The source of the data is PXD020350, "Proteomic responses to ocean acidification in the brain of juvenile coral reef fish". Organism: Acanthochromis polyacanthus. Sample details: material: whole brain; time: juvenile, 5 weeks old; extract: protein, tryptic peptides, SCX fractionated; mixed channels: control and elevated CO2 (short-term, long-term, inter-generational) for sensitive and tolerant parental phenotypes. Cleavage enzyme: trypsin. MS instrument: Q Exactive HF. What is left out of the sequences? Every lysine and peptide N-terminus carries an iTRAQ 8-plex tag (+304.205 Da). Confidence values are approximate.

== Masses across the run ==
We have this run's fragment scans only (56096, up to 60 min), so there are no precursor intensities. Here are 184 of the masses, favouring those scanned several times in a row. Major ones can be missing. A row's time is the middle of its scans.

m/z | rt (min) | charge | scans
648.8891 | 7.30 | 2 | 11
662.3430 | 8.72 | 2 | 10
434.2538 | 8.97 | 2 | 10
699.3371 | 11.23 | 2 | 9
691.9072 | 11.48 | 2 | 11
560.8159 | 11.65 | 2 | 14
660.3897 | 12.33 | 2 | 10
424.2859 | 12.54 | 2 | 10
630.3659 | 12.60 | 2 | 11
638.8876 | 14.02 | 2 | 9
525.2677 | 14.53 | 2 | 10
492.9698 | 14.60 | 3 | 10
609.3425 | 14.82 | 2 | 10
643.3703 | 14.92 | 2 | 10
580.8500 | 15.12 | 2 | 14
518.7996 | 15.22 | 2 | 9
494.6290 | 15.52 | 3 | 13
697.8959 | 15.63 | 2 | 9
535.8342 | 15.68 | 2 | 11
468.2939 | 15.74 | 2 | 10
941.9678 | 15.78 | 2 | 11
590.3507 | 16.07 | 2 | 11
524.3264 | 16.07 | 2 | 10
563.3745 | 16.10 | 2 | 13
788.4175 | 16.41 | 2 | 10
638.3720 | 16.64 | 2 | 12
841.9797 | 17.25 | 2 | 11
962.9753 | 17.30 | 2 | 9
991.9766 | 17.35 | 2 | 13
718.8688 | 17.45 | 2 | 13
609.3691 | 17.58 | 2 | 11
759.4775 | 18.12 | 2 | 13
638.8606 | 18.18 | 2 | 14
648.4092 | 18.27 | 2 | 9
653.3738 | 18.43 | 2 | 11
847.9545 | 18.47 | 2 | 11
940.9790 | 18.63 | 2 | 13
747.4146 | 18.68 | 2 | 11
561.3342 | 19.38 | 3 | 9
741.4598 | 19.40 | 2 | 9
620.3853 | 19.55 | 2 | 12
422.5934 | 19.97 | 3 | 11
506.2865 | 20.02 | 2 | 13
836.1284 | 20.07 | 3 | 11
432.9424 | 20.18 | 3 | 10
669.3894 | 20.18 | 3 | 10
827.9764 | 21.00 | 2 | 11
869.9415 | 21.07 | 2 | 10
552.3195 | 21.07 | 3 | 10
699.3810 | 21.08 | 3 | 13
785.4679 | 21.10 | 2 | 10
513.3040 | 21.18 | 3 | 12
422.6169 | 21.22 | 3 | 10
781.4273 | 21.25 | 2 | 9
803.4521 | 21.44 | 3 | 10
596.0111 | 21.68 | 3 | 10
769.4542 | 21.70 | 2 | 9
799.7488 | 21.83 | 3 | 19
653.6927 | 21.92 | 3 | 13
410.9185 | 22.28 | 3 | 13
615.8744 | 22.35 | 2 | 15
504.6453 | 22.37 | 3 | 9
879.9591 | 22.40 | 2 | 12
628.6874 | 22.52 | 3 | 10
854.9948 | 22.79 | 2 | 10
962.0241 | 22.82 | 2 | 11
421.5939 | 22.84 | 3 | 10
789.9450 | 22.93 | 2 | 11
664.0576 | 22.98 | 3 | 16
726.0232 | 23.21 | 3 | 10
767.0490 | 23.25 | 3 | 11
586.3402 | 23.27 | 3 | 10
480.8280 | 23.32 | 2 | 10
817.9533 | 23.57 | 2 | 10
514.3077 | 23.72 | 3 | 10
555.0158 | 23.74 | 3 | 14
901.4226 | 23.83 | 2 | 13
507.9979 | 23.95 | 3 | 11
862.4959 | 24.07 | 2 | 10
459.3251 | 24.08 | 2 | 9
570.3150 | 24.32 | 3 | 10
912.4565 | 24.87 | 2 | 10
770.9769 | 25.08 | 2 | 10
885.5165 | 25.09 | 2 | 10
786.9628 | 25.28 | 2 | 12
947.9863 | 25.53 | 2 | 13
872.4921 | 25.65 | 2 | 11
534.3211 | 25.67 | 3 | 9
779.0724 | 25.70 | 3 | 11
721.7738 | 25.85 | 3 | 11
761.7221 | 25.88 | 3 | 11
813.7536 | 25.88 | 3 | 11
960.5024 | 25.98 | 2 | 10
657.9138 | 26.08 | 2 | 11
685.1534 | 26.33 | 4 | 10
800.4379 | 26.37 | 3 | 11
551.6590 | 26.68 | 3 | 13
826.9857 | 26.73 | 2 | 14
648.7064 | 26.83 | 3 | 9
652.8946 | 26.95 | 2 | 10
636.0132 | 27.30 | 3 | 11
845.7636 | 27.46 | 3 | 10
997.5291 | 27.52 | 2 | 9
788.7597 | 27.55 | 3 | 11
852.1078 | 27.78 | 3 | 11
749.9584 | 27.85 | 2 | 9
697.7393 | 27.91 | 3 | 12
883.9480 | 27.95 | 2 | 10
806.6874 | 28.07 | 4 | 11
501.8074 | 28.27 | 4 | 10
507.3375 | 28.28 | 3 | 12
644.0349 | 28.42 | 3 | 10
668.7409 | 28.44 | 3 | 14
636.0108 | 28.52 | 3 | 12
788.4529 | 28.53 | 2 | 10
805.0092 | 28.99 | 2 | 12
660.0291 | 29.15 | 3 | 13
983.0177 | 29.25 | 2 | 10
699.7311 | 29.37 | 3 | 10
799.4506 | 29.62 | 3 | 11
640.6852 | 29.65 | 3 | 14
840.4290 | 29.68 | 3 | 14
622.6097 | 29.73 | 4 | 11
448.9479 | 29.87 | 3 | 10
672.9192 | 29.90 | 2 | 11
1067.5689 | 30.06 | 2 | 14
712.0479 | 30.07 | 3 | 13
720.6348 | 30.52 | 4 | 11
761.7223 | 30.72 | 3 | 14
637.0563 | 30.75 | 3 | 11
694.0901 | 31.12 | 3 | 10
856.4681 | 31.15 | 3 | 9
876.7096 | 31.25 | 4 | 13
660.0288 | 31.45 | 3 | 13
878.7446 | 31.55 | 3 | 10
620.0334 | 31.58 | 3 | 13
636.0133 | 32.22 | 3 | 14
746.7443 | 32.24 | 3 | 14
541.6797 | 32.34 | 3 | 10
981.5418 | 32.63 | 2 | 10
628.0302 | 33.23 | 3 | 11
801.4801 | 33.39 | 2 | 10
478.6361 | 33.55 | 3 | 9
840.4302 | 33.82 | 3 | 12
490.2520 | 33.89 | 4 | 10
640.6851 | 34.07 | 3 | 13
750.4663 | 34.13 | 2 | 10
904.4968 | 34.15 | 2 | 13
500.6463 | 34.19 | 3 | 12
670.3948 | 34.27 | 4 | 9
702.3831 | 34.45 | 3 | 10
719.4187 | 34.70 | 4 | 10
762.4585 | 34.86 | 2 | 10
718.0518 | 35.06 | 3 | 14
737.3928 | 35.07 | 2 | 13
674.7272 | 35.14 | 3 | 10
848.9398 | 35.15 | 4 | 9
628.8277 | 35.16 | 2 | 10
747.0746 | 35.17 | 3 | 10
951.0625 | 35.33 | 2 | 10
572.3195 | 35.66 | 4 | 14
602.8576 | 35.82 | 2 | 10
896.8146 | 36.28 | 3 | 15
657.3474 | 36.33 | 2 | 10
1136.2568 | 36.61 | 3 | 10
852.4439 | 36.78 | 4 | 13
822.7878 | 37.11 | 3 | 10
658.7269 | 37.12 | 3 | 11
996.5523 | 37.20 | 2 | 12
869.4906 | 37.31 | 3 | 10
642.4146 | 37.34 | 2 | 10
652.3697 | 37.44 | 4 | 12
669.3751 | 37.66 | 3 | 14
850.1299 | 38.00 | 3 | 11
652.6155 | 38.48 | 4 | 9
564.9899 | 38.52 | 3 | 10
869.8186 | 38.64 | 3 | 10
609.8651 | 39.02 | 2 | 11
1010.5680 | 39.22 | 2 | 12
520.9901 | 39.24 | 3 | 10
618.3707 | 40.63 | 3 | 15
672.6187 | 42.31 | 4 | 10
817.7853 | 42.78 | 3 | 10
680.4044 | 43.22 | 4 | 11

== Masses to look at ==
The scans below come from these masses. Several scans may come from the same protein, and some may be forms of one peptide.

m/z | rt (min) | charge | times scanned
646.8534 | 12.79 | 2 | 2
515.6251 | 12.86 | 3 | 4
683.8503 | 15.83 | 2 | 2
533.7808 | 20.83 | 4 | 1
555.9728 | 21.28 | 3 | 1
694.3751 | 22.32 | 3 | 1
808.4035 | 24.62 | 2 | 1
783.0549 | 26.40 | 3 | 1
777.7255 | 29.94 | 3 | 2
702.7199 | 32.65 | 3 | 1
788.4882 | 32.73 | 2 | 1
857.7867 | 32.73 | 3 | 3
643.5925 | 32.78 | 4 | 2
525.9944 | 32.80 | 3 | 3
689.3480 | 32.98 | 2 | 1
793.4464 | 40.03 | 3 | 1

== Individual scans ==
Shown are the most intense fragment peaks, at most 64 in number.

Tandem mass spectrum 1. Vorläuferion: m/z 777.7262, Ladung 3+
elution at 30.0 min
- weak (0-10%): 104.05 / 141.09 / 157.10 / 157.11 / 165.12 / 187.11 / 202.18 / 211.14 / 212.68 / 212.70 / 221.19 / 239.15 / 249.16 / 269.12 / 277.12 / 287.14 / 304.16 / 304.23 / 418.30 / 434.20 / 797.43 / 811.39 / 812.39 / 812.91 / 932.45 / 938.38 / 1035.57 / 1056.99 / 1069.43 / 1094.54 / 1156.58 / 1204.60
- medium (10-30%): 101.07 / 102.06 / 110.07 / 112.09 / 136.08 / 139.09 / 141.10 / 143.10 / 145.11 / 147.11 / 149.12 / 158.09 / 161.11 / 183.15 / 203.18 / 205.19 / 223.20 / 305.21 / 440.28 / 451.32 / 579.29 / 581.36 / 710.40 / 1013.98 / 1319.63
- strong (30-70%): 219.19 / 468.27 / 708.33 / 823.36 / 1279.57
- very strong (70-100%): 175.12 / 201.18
Fragment assignments: y1 (175.12) | y2 (304.16) | y4 (579.29) | y5 (708.33) | y6 (823.36) | y7 (938.38) | y8 (1069.43) | y10 (1279.57) | y13^2+ (811.39) | y15^2+ (932.45) | b1 (468.27) | b2 (581.36) | b3 (710.40) | b4 (797.43) | y1-18 (157.11) | y1-17 (158.09) | y2-17 (287.14) | y3-17 (434.20) | b6-17 (1035.57) | a1 (440.28) | PL-28 internal (183.15) | SV internal (187.11) | PL internal (211.14) | FE internal (277.12) | Imm-Q (101.07) | Imm-E (102.06) | Imm-M (104.05) | Imm-R-17 (112.09) | Imm-Y (136.08) | whole tag (305.21)
Putative IDs:
- YLESVRPLMDDEQFER 0.99
Protein: carnitine O-palmitoyltransferase (A0A3Q1GC83)

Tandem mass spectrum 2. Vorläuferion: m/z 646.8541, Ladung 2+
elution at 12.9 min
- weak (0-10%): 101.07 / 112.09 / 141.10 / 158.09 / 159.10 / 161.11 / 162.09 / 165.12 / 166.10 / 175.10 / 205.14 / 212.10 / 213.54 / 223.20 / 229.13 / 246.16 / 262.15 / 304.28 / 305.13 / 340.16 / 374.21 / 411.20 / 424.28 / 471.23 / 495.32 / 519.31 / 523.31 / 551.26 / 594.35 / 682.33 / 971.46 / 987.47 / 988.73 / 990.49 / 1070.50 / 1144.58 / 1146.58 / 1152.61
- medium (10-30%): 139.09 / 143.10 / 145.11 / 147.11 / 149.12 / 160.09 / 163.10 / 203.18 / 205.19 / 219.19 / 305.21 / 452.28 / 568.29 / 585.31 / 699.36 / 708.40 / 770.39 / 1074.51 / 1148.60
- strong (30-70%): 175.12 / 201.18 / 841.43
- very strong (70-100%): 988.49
Fragment assignments: y1 (175.12) | y2 (246.16) | y3 (374.21) | y5 (585.31) | y6 (699.36) | y7 (770.39) | y8 (841.43) | b1 (452.28) | b2 (523.31) | b3 (594.35) | b4 (708.40) | y1-17 (158.09) | y2-17 (229.13) | y4-17 (471.23) | y5-17 (568.29) | y6-17 (682.33) | a1 (424.28) | a2 (495.32) | PNQ internal (340.16) | Imm-Q (101.07) | Imm-R-17 (112.09) | whole tag (305.21)
Putative IDs:
- FAANPNQAR 0.99
Protein: ELAV-like protein (A0A3Q1E9Y4)

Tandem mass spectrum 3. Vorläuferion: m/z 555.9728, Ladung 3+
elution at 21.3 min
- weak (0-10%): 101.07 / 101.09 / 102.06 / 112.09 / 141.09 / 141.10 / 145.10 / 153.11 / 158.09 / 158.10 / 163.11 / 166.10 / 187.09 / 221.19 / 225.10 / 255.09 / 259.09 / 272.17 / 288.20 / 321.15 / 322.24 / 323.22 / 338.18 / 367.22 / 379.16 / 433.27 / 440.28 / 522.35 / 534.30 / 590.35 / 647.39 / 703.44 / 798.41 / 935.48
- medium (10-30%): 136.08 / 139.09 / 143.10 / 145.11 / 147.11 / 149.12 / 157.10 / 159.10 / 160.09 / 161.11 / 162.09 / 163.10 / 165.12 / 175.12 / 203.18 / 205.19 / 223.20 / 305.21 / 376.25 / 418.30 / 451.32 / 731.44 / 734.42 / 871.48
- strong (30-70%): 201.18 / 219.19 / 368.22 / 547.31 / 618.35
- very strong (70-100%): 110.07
Fragment assignments: y1 (175.12) | y2 (338.18) | y6 (798.41) | y7 (935.48) | b1 (376.25) | b2 (433.27) | b3 (547.31) | b4 (618.35) | b5 (731.44) | y1-17 (158.09) | y2-17 (321.15) | y4-64 (534.30) | y5-64 (647.39) | y6-64 (734.42) | y7-64 (871.48) | Imm-H (110.07) | Imm-R-17 (112.09) | Imm-Y (136.08) | whole tag (305.21)
Putative IDs:
- AGNAIHSLM(ox)LYR 0.99
Protein: carnitine O-palmitoyltransferase (A0A3Q1GC83)

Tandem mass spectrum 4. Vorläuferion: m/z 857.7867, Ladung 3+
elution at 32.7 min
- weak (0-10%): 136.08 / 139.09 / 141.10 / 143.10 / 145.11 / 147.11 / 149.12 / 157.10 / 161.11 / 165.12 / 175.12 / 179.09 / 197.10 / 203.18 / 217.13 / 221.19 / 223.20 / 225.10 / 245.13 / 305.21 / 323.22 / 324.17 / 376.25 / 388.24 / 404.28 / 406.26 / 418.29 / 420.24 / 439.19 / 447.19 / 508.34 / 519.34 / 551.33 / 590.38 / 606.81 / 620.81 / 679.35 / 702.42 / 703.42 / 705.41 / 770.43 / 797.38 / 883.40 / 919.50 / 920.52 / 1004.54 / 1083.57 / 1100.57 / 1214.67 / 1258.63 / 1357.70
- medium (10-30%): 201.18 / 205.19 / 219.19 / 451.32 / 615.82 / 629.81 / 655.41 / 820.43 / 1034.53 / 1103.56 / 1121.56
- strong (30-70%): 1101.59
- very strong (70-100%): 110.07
Fragment assignments: y1 (451.32) | y2 (508.34) | y3 (655.41) | y4 (770.43) | y6 (1004.54) | y7 (1101.59) | y8 (1214.67) | b1 (406.26) | b2 (519.34) | b3 (590.38) | b4 (705.41) | b5 (820.43) | b6 (919.50) | b7 (1034.53) | b8 (1121.56) | b9^2+ (629.81) | b10 (1357.70) | b10^2+ (679.35) | b8-18 (1103.56) | b9-18^2+ (620.81) | SH-28 internal (197.10) | PF-28 internal (217.13) | SH internal (225.10) | PF internal (245.13) | SHV internal (324.17) | VDSH internal (439.19) | PFSD internal (447.19) | Imm-H (110.07) | whole tag (305.21)
Putative IDs:
- TLADDVDSHVIPFSDFGK 0.99
Protein: carnitine O-palmitoyltransferase (A0A3Q1GC83)

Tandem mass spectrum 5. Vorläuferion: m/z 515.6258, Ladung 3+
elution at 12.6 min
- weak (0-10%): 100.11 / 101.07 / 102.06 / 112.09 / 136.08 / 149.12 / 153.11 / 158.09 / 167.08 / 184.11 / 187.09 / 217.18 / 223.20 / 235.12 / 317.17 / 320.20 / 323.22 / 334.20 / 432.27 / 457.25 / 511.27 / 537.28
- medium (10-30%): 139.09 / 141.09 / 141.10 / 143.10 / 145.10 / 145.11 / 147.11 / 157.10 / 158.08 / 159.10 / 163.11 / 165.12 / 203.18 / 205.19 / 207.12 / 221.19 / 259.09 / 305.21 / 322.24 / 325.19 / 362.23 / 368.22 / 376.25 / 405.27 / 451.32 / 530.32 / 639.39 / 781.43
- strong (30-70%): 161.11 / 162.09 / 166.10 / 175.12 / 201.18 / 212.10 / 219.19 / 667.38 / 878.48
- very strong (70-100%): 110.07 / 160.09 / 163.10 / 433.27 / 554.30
Fragment assignments: y1 (175.12) | y4 (457.25) | y5 (554.30) | y7 (781.43) | b1 (362.23) | b2 (433.27) | b3 (530.32) | b4 (667.38) | b4^2+ (334.20) | b6 (878.48) | y1-17 (158.09) | y5-17 (537.28) | b4-18^2+ (325.19) | a2 (405.27) | a4 (639.39) | Imm-Q (101.07) | Imm-H (110.07) | Imm-R-17 (112.09)
Putative IDs:
- GAPHPNLPGPQR 0.99
Protein: carnitine O-palmitoyltransferase (A0A3Q1GC83)

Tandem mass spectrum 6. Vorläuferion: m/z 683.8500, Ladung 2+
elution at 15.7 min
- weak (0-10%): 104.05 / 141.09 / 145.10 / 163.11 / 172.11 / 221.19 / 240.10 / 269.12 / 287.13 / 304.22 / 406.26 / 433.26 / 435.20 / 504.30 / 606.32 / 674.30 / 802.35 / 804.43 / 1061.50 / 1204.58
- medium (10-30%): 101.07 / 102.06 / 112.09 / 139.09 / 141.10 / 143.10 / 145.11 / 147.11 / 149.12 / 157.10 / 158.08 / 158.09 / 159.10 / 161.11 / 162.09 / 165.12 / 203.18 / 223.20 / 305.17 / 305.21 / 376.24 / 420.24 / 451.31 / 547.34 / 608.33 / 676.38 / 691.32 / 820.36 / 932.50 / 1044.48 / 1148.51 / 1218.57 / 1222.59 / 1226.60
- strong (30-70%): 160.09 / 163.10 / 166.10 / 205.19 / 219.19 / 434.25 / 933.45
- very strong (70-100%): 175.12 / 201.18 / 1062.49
Fragment assignments: y1 (175.12) | y3 (435.20) | y5 (691.32) | y6 (820.36) | y7 (933.45) | b1 (434.25) | b2 (547.34) | b3 (676.38) | b4 (804.43) | b5 (932.50) | y1-17 (158.09) | y2-17 (287.13) | y5-17 (674.30) | y6-18 (802.35) | a1 (406.26) | Imm-Q (101.07) | Imm-E (102.06) | Imm-M (104.05) | Imm-R-17 (112.09) | whole tag (305.21)
Putative IDs:
- EIEQQMER 0.99
Protein: carnitine O-palmitoyltransferase (A0A3Q1GC83)

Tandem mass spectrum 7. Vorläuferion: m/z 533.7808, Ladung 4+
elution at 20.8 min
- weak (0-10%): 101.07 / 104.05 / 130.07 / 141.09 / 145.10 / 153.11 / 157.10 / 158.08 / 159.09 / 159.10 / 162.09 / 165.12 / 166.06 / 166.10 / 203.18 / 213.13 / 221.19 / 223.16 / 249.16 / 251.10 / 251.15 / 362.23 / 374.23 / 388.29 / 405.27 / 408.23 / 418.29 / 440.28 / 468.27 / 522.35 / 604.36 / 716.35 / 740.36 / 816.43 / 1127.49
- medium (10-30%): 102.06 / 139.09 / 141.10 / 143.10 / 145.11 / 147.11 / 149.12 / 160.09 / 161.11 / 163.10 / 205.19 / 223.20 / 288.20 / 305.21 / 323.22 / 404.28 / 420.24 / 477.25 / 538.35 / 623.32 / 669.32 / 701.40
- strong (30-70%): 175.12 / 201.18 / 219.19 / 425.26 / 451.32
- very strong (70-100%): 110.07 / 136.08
Fragment assignments: y1 (175.12) | y2 (288.20) | y3 (425.26) | y3^2+ (213.13) | y4 (538.35) | y5 (701.40) | y6 (816.43) | b1 (362.23) | b2 (477.25) | b11^2+ (716.35) | y3-17 (408.23) | Imm-E (102.06) | Imm-H (110.07) | Imm-Y (136.08) | whole tag (305.21)
Putative IDs:
- GDDRLPAGTEDYIHIR 0.99
Protein: Eukaryotic translation initiation factor 1 (A0A3Q1EQK7)

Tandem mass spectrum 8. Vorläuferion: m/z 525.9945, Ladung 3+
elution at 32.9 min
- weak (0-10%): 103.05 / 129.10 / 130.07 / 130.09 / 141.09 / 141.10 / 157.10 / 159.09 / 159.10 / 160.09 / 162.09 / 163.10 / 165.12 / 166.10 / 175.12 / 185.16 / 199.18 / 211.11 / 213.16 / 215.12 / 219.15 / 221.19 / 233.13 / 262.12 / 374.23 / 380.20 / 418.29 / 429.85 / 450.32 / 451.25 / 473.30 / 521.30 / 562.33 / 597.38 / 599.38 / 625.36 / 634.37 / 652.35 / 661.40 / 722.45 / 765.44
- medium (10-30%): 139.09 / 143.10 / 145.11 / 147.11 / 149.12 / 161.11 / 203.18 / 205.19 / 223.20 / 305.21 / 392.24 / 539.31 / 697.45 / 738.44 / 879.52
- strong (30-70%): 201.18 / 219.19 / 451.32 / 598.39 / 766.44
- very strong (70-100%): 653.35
Fragment assignments: y1 (451.32) | y2 (598.39) | y3 (697.45) | b1 (392.24) | b2 (539.31) | b3 (653.35) | b4 (766.44) | b5 (879.52) | b2-18 (521.30) | a3 (625.36) | a4 (738.44) | IV-28 internal (185.16) | IV internal (213.16) | FN internal (262.12) | whole tag (305.21)
Putative IDs:
- SFNLIVFK 0.99
Protein: carnitine O-palmitoyltransferase (A0A3Q1GC83)

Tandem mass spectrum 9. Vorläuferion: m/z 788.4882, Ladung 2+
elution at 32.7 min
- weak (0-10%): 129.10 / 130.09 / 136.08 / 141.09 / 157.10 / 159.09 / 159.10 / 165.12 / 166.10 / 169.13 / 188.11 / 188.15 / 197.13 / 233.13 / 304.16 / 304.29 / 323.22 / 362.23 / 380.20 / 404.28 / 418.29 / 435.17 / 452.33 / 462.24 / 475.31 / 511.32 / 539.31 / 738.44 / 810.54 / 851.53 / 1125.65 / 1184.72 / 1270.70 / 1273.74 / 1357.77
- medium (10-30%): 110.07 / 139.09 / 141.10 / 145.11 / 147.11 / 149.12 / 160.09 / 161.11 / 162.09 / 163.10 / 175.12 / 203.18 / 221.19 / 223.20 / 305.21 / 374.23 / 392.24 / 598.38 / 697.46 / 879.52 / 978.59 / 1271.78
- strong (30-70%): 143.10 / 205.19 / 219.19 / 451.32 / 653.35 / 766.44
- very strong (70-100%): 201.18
The same neutral mass as scan 8, in a different charge state and at about the same time. Shared peaks include that scan's b1, b2, b3, b4, b5, y1, y2 and y3.
Fragment assignments: y1 (451.32) | y2 (598.38) | y3 (697.46) | y4 (810.54) | y7 (1184.72) | b1 (392.24) | b2 (539.31) | b3 (653.35) | b4 (766.44) | b5 (879.52) | b6 (978.59) | b7 (1125.65) | a2 (511.32) | a4 (738.44) | a5 (851.53) | whole tag (305.21)
Putative IDs:
- SFNLIVFK 0.99
Protein: carnitine O-palmitoyltransferase (A0A3Q1GC83)

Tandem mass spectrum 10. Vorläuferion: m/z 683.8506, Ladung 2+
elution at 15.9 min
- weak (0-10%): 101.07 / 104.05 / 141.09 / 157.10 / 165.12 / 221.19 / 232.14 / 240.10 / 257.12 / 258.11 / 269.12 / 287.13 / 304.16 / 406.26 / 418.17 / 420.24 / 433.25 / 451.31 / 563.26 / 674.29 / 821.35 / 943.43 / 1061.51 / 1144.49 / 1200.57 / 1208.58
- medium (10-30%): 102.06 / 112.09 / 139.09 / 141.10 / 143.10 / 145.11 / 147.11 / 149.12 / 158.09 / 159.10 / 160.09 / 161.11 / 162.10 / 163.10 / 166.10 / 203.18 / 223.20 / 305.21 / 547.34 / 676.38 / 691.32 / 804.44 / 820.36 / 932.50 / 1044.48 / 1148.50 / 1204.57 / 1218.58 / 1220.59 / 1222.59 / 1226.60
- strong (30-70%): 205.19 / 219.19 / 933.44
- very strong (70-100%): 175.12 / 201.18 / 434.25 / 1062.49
Same precursor as scan 6 and at about the same time. Shared peaks include that scan's b2, b3, b4, b5, y1, y5, y6 and y7.
Fragment assignments: y1 (175.12) | y2 (304.16) | y4 (563.26) | y5 (691.32) | y6 (820.36) | y7 (933.44) | b1 (434.25) | b2 (547.34) | b3 (676.38) | b4 (804.44) | b5 (932.50) | y1-17 (158.09) | y2-17 (287.13) | y3-17 (418.17) | y5-17 (674.29) | a1 (406.26) | Imm-Q (101.07) | Imm-E (102.06) | Imm-M (104.05) | Imm-R-17 (112.09) | whole tag (305.21)
Putative IDs:
- EIEQQMER 0.99
Protein: carnitine O-palmitoyltransferase (A0A3Q1GC83)

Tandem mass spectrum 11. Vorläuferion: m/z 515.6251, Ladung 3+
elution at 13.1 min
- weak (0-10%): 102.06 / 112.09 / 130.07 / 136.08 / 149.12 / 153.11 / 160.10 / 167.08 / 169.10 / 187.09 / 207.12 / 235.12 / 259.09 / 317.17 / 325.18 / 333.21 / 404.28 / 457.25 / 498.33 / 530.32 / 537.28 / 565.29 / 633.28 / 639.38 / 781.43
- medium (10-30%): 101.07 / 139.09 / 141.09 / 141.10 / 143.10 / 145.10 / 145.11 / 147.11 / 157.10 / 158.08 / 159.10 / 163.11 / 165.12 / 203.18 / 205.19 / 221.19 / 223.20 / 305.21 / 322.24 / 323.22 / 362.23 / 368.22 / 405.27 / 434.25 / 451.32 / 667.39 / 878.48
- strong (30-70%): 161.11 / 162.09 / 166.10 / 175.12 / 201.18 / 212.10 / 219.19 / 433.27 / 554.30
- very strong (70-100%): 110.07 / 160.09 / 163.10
Same precursor as scan 5. Recurring here: that scan's b2, b3, b4, b6, y1, y4, y5 and y7.
Fragment assignments: y1 (175.12) | y4 (457.25) | y5 (554.30) | y7 (781.43) | b1 (362.23) | b2 (433.27) | b3 (530.32) | b4 (667.39) | b6 (878.48) | y5-17 (537.28) | b4-18^2+ (325.18) | a2 (405.27) | Imm-Q (101.07) | Imm-H (110.07) | Imm-R-17 (112.09)
Putative IDs:
- GAPHPNLPGPQR 0.99
Protein: carnitine O-palmitoyltransferase (A0A3Q1GC83)

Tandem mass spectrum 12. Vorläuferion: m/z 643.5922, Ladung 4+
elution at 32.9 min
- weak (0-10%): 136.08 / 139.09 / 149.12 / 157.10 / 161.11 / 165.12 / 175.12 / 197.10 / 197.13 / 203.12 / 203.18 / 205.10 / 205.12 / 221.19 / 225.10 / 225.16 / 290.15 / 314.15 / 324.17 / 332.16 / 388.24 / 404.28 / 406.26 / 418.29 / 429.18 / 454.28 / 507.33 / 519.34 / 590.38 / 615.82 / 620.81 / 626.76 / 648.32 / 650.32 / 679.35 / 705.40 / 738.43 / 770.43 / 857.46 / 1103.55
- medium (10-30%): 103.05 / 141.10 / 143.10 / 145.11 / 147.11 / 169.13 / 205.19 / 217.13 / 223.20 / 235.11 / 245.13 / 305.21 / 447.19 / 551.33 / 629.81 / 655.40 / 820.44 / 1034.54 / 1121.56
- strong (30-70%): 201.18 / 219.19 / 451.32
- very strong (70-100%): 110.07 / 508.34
The same neutral mass as scan 4, at another charge and at about the same time. Shared peaks include scan 4's b7, b8, b9^2+, b10^2+, y1, y2, y3 and y4.
Fragment assignments: y1 (451.32) | y2 (508.34) | y3 (655.40) | y4 (770.43) | y5 (857.46) | b1 (406.26) | b2 (519.34) | b3 (590.38) | b4 (705.40) | b5 (820.44) | b7 (1034.54) | b8 (1121.56) | b9^2+ (629.81) | b10^2+ (679.35) | b8-18 (1103.55) | b9-18^2+ (620.81) | SH-28 internal (197.10) | FG internal (205.10) | PF-28 internal (217.13) | SH internal (225.10) | FS internal (235.11) | PF internal (245.13) | PFS-18 internal (314.15) | SHV internal (324.17) | PFS internal (332.16) | PFSD internal (447.19) | Imm-H (110.07) | whole tag (305.21)
Putative IDs:
- TLADDVDSHVIPFSDFGK 0.99
Protein: carnitine O-palmitoyltransferase (A0A3Q1GC83)

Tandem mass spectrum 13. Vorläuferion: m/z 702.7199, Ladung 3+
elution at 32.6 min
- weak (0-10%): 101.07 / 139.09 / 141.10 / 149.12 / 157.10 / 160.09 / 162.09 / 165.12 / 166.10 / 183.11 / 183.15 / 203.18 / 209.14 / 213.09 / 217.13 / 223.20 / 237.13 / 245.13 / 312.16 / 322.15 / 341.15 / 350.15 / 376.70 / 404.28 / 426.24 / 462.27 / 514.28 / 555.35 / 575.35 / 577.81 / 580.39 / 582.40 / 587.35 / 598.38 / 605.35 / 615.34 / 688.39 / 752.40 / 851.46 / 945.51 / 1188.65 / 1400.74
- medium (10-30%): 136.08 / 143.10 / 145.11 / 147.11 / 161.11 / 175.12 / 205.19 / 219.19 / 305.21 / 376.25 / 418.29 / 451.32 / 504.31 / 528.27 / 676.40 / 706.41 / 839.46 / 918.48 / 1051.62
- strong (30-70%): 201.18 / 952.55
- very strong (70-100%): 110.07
Fragment assignments: y1 (175.12) | y4 (462.27) | y5 (575.35) | y6 (676.40) | y7 (839.46) | y8 (952.55) | y9 (1051.62) | y10 (1188.65) | y12 (1400.74) | b1 (376.25) | b2 (504.31) | b3 (605.35) | b4 (706.41) | b6 (918.48) | b7^2+ (528.27) | b8^2+ (577.81) | y2-17 (245.13) | b3-18 (587.35) | b4-18 (688.39) | HV-28 internal (209.14) | PD internal (213.09) | HV internal (237.13) | PDH internal (350.15) | Imm-Q (101.07) | Imm-H (110.07) | Imm-Y (136.08) | whole tag (305.21)
Putative IDs:
- AQTTPDHVLYTLLSSR 0.99
Protein: Disco-interacting protein 2 homolog C-like (A0A3Q1EIX7)

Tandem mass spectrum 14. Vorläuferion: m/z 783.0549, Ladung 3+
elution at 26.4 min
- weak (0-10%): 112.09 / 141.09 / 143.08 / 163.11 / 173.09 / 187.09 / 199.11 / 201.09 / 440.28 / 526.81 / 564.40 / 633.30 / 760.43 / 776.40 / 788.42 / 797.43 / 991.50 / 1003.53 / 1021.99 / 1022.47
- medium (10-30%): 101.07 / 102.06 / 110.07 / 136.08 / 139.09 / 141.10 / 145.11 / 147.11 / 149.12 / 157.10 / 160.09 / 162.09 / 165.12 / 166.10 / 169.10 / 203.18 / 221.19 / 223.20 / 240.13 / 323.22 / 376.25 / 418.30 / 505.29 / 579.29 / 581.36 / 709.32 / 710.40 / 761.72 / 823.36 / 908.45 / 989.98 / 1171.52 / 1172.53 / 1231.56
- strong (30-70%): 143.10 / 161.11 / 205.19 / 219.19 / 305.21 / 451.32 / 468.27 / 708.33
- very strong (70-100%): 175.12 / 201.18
Compared with scan 1, this peptide measures about 15.99 Da heavier. The peaks in common include scan 1's b1, b2, b3, b4, y1, y4, y5 and y6.
Fragment assignments: y1 (175.12) | y4 (579.29) | y5 (708.33) | y6 (823.36) | b1 (468.27) | b2 (581.36) | b3 (710.40) | b4 (797.43) | b6^2+ (526.81) | y10-64 (1231.56) | a1 (440.28) | parent-64^3+ (761.72) | Imm-Q (101.07) | Imm-E (102.06) | Imm-R-17 (112.09) | Imm-Y (136.08) | whole tag (305.21)
Putative IDs:
- YLESVRPLM(ox)DDEQFER 0.99
Protein: carnitine O-palmitoyltransferase (A0A3Q1GC83)

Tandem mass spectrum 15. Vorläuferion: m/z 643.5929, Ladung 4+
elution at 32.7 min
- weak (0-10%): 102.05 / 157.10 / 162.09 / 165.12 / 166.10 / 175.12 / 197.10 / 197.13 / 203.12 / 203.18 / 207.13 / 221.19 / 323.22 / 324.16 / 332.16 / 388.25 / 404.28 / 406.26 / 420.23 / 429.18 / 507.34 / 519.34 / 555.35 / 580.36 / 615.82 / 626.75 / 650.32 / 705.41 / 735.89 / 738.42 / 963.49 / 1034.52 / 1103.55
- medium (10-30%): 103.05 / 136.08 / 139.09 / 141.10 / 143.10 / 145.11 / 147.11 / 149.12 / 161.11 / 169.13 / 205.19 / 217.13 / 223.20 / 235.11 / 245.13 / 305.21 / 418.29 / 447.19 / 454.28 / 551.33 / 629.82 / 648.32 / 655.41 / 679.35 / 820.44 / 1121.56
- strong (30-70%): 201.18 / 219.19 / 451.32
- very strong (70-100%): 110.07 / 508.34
The same precursor as scan 12 and at about the same time. The peaks in common include that scan's b5, b7, b8, b9^2+, b10^2+, y1, y2 and y3.
Fragment assignments: y1 (451.32) | y2 (508.34) | y3 (655.41) | b1 (406.26) | b2 (519.34) | b4 (705.41) | b5 (820.44) | b7 (1034.52) | b8 (1121.56) | b9^2+ (629.82) | b10^2+ (679.35) | b11^2+ (735.89) | y5-18^2+ (420.23) | b8-18 (1103.55) | SHV internal (324.16) | PFS internal (332.16) | PFSD internal (447.19) | Imm-H (110.07) | whole tag (305.21)
Putative IDs:
- TLADDVDSHVIPFSDFGK 0.99
Protein: carnitine O-palmitoyltransferase (A0A3Q1GC83)

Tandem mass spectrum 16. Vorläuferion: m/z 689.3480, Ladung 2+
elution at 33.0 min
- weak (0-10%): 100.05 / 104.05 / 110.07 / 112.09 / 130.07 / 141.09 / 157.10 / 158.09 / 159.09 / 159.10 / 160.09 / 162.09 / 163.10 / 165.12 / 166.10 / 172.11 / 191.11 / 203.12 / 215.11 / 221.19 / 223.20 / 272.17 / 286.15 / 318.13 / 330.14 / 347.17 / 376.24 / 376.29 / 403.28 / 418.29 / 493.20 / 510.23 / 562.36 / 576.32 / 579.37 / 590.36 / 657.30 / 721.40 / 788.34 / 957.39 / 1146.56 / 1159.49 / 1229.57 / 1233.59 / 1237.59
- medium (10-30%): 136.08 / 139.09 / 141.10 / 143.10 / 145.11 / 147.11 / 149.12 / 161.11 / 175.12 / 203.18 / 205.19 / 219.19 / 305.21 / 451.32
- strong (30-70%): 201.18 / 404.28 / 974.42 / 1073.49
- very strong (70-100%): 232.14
Fragment assignments: y1 (175.12) | y2 (232.14) | y3 (347.17) | y4 (510.23) | y5 (657.30) | y6 (788.34) | y7 (974.42) | b1 (404.28) | b2 (590.36) | b3 (721.40) | b6 (1146.56) | y1-17 (158.09) | y2-17 (215.11) | y3-17 (330.14) | y4-17 (493.20) | y7-17 (957.39) | a1 (376.29) | a2 (562.36) | WM internal (318.13) | Imm-M (104.05) | Imm-R-17 (112.09) | Imm-Y (136.08) | Imm-W (159.09) | whole tag (305.21)
Putative IDs:
- VWMFYDGR 0.99
Protein: carnitine O-palmitoyltransferase (A0A3Q1GC83)

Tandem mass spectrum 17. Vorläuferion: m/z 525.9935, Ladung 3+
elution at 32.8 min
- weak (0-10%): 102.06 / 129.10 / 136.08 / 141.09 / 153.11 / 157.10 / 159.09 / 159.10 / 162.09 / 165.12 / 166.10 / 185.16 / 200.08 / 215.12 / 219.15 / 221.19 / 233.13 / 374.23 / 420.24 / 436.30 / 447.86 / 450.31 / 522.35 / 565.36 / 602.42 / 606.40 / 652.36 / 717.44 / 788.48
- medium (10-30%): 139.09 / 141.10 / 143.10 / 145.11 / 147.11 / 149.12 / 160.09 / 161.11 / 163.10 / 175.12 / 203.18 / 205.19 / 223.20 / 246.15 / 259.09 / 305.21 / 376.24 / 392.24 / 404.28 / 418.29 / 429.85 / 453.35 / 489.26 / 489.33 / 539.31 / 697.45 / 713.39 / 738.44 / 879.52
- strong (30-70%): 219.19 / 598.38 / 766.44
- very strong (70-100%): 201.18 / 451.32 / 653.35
The same precursor as scan 8 and at about the same time. Shared peaks include scan 8's b1, b2, b3, b4, b5, y1, y2 and y3.
Fragment assignments: y1 (451.32) | y2 (598.38) | y3 (697.45) | b1 (392.24) | b2 (539.31) | b3 (653.35) | b4 (766.44) | b5 (879.52) | a4 (738.44) | whole tag (305.21)
Putative IDs:
- SFNLIVFK 0.99
Protein: carnitine O-palmitoyltransferase (A0A3Q1GC83)

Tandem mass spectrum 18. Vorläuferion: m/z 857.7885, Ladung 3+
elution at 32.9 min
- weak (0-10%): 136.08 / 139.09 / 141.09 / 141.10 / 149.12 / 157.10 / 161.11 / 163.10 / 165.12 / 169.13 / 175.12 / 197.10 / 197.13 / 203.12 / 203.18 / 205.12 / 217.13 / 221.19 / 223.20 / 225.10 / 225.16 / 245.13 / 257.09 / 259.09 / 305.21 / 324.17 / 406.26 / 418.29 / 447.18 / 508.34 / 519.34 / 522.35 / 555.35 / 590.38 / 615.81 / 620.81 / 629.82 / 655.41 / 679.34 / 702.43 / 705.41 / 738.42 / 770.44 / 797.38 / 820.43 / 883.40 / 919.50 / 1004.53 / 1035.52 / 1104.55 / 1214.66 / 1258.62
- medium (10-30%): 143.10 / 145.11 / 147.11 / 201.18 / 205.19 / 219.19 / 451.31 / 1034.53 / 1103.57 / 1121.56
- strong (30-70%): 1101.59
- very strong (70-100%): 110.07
Same neutral mass as scan 15, in a different charge state and at about the same time. Shared peaks include that scan's b5, b7, b8, b9^2+, b10^2+, y1, y2 and y3.
Fragment assignments: y1 (451.31) | y2 (508.34) | y3 (655.41) | y4 (770.44) | y6 (1004.53) | y7 (1101.59) | y8 (1214.66) | b1 (406.26) | b2 (519.34) | b3 (590.38) | b4 (705.41) | b5 (820.43) | b6 (919.50) | b7 (1034.53) | b8 (1121.56) | b9 (1258.62) | b9^2+ (629.82) | b10^2+ (679.34) | b8-18 (1103.57) | b9-18^2+ (620.81) | SH-28 internal (197.10) | PF-28 internal (217.13) | SH internal (225.10) | PF internal (245.13) | SHV internal (324.17) | PFSD internal (447.18) | Imm-H (110.07) | whole tag (305.21)
Putative IDs:
- TLADDVDSHVIPFSDFGK 0.99
Protein: carnitine O-palmitoyltransferase (A0A3Q1GC83)

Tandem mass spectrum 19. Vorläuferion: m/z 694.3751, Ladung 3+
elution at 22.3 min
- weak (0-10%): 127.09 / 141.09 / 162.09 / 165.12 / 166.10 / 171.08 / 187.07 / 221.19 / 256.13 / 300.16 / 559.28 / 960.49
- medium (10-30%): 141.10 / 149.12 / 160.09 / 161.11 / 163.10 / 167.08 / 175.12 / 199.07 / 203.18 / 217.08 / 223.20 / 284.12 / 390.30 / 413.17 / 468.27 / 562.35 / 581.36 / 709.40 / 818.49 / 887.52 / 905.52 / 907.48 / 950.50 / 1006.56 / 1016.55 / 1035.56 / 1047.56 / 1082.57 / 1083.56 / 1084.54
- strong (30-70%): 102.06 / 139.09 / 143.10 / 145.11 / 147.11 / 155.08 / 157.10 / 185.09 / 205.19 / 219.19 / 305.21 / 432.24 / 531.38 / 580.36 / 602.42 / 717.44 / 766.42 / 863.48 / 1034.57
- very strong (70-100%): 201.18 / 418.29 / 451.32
Fragment assignments: y1 (451.32) | y2 (580.36) | y3 (709.40) | y4 (766.42) | y5 (863.48) | y5^2+ (432.24) | y6 (950.50) | y7 (1047.56) | b1 (418.29) | b2 (531.38) | b3 (602.42) | b4 (717.44) | b5 (818.49) | b6 (905.52) | b7 (1034.57) | y2-18 (562.35) | b6-18 (887.52) | b7-18 (1016.55) | a1 (390.30) | a7 (1006.56) | PG-28 internal (127.09) | PG internal (155.08) | PS-28 internal (157.10) | PS-18 internal (167.08) | PS internal (185.09) | AD internal (187.07) | DT-18 internal (199.07) | DT internal (217.08) | PGE internal (284.12) | PGEE internal (413.17) | Imm-E (102.06) | whole tag (305.21)
Putative IDs:
- ILADTSEPSPGEEK 0.99
Protein: carnitine O-palmitoyltransferase (A0A3Q1GC83)

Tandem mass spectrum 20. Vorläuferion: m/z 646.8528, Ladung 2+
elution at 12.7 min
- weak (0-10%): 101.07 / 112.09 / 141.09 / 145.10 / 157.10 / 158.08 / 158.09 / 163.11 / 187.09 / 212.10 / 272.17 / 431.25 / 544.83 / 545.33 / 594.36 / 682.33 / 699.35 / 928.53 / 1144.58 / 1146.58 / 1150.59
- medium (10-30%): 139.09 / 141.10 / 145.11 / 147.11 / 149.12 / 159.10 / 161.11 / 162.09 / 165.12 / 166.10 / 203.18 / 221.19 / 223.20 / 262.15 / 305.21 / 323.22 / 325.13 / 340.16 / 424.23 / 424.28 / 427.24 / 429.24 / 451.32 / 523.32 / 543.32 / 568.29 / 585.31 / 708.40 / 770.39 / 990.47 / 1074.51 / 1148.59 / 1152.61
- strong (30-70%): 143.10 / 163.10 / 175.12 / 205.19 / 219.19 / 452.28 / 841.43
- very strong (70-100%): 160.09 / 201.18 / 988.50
The same precursor as scan 2 and at about the same time. The peaks in common include scan 2's b2, b3, b4, y1, y5, y6, y7 and y8.
Fragment assignments: y1 (175.12) | y5 (585.31) | y6 (699.35) | y7 (770.39) | y8 (841.43) | b2 (523.32) | b3 (594.36) | b4 (708.40) | y1-17 (158.09) | y5-17 (568.29) | y6-17 (682.33) | a1 (424.28) | PNQ internal (340.16) | Imm-Q (101.07) | Imm-R-17 (112.09) | whole tag (305.21)
Putative IDs:
- FAANPNQAR 0.99
Protein: ELAV-like protein (A0A3Q1E9Y4)

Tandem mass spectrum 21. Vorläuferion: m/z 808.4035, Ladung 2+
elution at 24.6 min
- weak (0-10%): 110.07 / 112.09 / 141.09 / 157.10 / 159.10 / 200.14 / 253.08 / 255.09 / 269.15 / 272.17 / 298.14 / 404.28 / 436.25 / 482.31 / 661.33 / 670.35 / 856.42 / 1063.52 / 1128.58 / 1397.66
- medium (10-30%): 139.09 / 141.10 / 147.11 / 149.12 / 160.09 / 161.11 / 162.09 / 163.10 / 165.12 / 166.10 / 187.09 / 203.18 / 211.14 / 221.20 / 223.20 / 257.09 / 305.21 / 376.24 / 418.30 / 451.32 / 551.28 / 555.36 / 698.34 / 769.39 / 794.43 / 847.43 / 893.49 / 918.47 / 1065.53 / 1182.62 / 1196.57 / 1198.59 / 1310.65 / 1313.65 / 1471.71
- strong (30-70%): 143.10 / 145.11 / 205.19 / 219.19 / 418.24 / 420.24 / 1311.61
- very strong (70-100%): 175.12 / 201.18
Fragment assignments: y1 (175.12) | y4 (418.24) | y7 (661.33) | y9 (847.43) | y10 (918.47) | y11 (1065.53) | y12 (1196.57) | b1 (420.24) | b2 (551.28) | b3 (698.34) | b4 (769.39) | b5 (856.42) | b9 (1198.59) | a3 (670.35) | Imm-R-17 (112.09) | whole tag (305.21)
Putative IDs:
- DMFASVGADGSVR 0.99
Protein: DDB1- and CUL4-associated factor 7 (A0A3Q1GJZ2)

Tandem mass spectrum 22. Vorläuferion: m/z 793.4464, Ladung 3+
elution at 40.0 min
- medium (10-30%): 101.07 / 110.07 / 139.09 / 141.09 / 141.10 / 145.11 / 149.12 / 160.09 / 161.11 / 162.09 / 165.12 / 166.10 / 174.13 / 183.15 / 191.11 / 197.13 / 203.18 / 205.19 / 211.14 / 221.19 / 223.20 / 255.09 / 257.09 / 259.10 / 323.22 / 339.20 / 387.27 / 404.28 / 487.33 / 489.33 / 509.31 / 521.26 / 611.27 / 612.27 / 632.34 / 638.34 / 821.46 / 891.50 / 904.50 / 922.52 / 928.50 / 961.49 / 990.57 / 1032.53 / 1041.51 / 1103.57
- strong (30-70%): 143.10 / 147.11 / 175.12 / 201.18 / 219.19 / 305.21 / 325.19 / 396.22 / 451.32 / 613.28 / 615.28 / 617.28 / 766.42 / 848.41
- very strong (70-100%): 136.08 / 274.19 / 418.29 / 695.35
Fragment assignments: y1 (175.12) | y2 (274.19) | y3 (387.27) | y5^2+ (325.19) | y7 (891.50) | y8 (990.57) | b1 (418.29) | b5 (821.46) | b6 (922.52) | y5-17 (632.34) | y16-18^2+ (928.50) | b6-18 (904.50) | PLQ internal (339.20) | Imm-Q (101.07) | whole tag (305.21)
Putative IDs:
- LSTSQTPLQQVELFDLVR 0.99
Protein: carnitine O-palmitoyltransferase (A0A3Q1GC83)

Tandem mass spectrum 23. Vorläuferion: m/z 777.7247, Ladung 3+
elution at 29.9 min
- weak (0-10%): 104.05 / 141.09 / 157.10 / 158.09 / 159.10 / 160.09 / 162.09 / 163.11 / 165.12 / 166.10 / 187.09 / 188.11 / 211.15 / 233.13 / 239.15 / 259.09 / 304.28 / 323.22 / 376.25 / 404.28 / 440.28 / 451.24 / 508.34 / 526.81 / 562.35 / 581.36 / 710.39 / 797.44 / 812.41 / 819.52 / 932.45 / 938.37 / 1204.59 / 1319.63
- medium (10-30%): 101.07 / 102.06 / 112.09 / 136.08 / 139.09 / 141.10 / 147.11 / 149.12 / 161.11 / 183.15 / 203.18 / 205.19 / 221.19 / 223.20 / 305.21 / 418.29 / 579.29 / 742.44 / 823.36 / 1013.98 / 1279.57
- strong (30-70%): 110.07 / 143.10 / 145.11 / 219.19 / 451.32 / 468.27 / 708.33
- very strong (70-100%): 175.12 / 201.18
The same precursor as scan 1 and at about the same time. The peaks in common include that scan's b4, y1, y4, y5, y6, y7, y10 and y15^2+.
Fragment assignments: y1 (175.12) | y4 (579.29) | y5 (708.33) | y6 (823.36) | y7 (938.37) | y10 (1279.57) | y15^2+ (932.45) | b1 (468.27) | b2 (581.36) | b3 (710.39) | b4 (797.44) | b6^2+ (526.81) | b11^2+ (812.41) | y1-17 (158.09) | a1 (440.28) | Imm-Q (101.07) | Imm-E (102.06) | Imm-M (104.05) | Imm-R-17 (112.09) | Imm-Y (136.08) | whole tag (305.21)
Putative IDs:
- YLESVRPLMDDEQFER 0.99
Protein: carnitine O-palmitoyltransferase (A0A3Q1GC83)

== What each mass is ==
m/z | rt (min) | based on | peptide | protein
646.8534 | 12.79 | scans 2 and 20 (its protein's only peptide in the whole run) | FAANPNQAR | ELAV-like protein (A0A3Q1E9Y4) (rests on one peptide)
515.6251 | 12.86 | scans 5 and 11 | GAPHPNLPGPQR | carnitine O-palmitoyltransferase (A0A3Q1GC83)
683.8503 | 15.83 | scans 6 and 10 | EIEQQMER | carnitine O-palmitoyltransferase (A0A3Q1GC83)
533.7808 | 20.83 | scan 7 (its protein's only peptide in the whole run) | GDDRLPAGTEDYIHIR | Eukaryotic translation initiation factor 1 (A0A3Q1EQK7) (rests on one peptide)
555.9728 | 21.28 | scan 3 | AGNAIHSLM(ox)LYR | carnitine O-palmitoyltransferase (A0A3Q1GC83)
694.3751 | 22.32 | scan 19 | ILADTSEPSPGEEK | carnitine O-palmitoyltransferase (A0A3Q1GC83)
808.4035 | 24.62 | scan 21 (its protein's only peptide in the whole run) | DMFASVGADGSVR | DDB1- and CUL4-associated factor 7 (A0A3Q1GJZ2) (rests on one peptide)
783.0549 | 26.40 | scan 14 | YLESVRPLM(ox)DDEQFER | carnitine O-palmitoyltransferase (A0A3Q1GC83)
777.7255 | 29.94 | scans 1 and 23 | YLESVRPLMDDEQFER | carnitine O-palmitoyltransferase (A0A3Q1GC83)
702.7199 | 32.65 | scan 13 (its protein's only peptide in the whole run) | AQTTPDHVLYTLLSSR | Disco-interacting protein 2 homolog C-like (A0A3Q1EIX7) (rests on one peptide)
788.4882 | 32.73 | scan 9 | SFNLIVFK | carnitine O-palmitoyltransferase (A0A3Q1GC83)
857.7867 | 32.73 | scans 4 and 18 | TLADDVDSHVIPFSDFGK | carnitine O-palmitoyltransferase (A0A3Q1GC83)
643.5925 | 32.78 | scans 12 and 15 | TLADDVDSHVIPFSDFGK | carnitine O-palmitoyltransferase (A0A3Q1GC83)
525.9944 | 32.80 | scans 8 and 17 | SFNLIVFK | carnitine O-palmitoyltransferase (A0A3Q1GC83)
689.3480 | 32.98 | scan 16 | VWMFYDGR | carnitine O-palmitoyltransferase (A0A3Q1GC83)
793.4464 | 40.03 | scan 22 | LSTSQTPLQQVELFDLVR | carnitine O-palmitoyltransferase (A0A3Q1GC83)

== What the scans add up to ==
- Scans 1, 3, 4, 5, 6, 8, 9, 10, 11, 12, 14, 15, 16, 17, 18, 19, 22 and 23: 9 peptides of carnitine O-palmitoyltransferase (A0A3Q1GC83). These scans cover residues 187-202, 273-284, 346-353, 359-380, 457-464, 507-518, 540-557 and 684-701 of its 773 residues.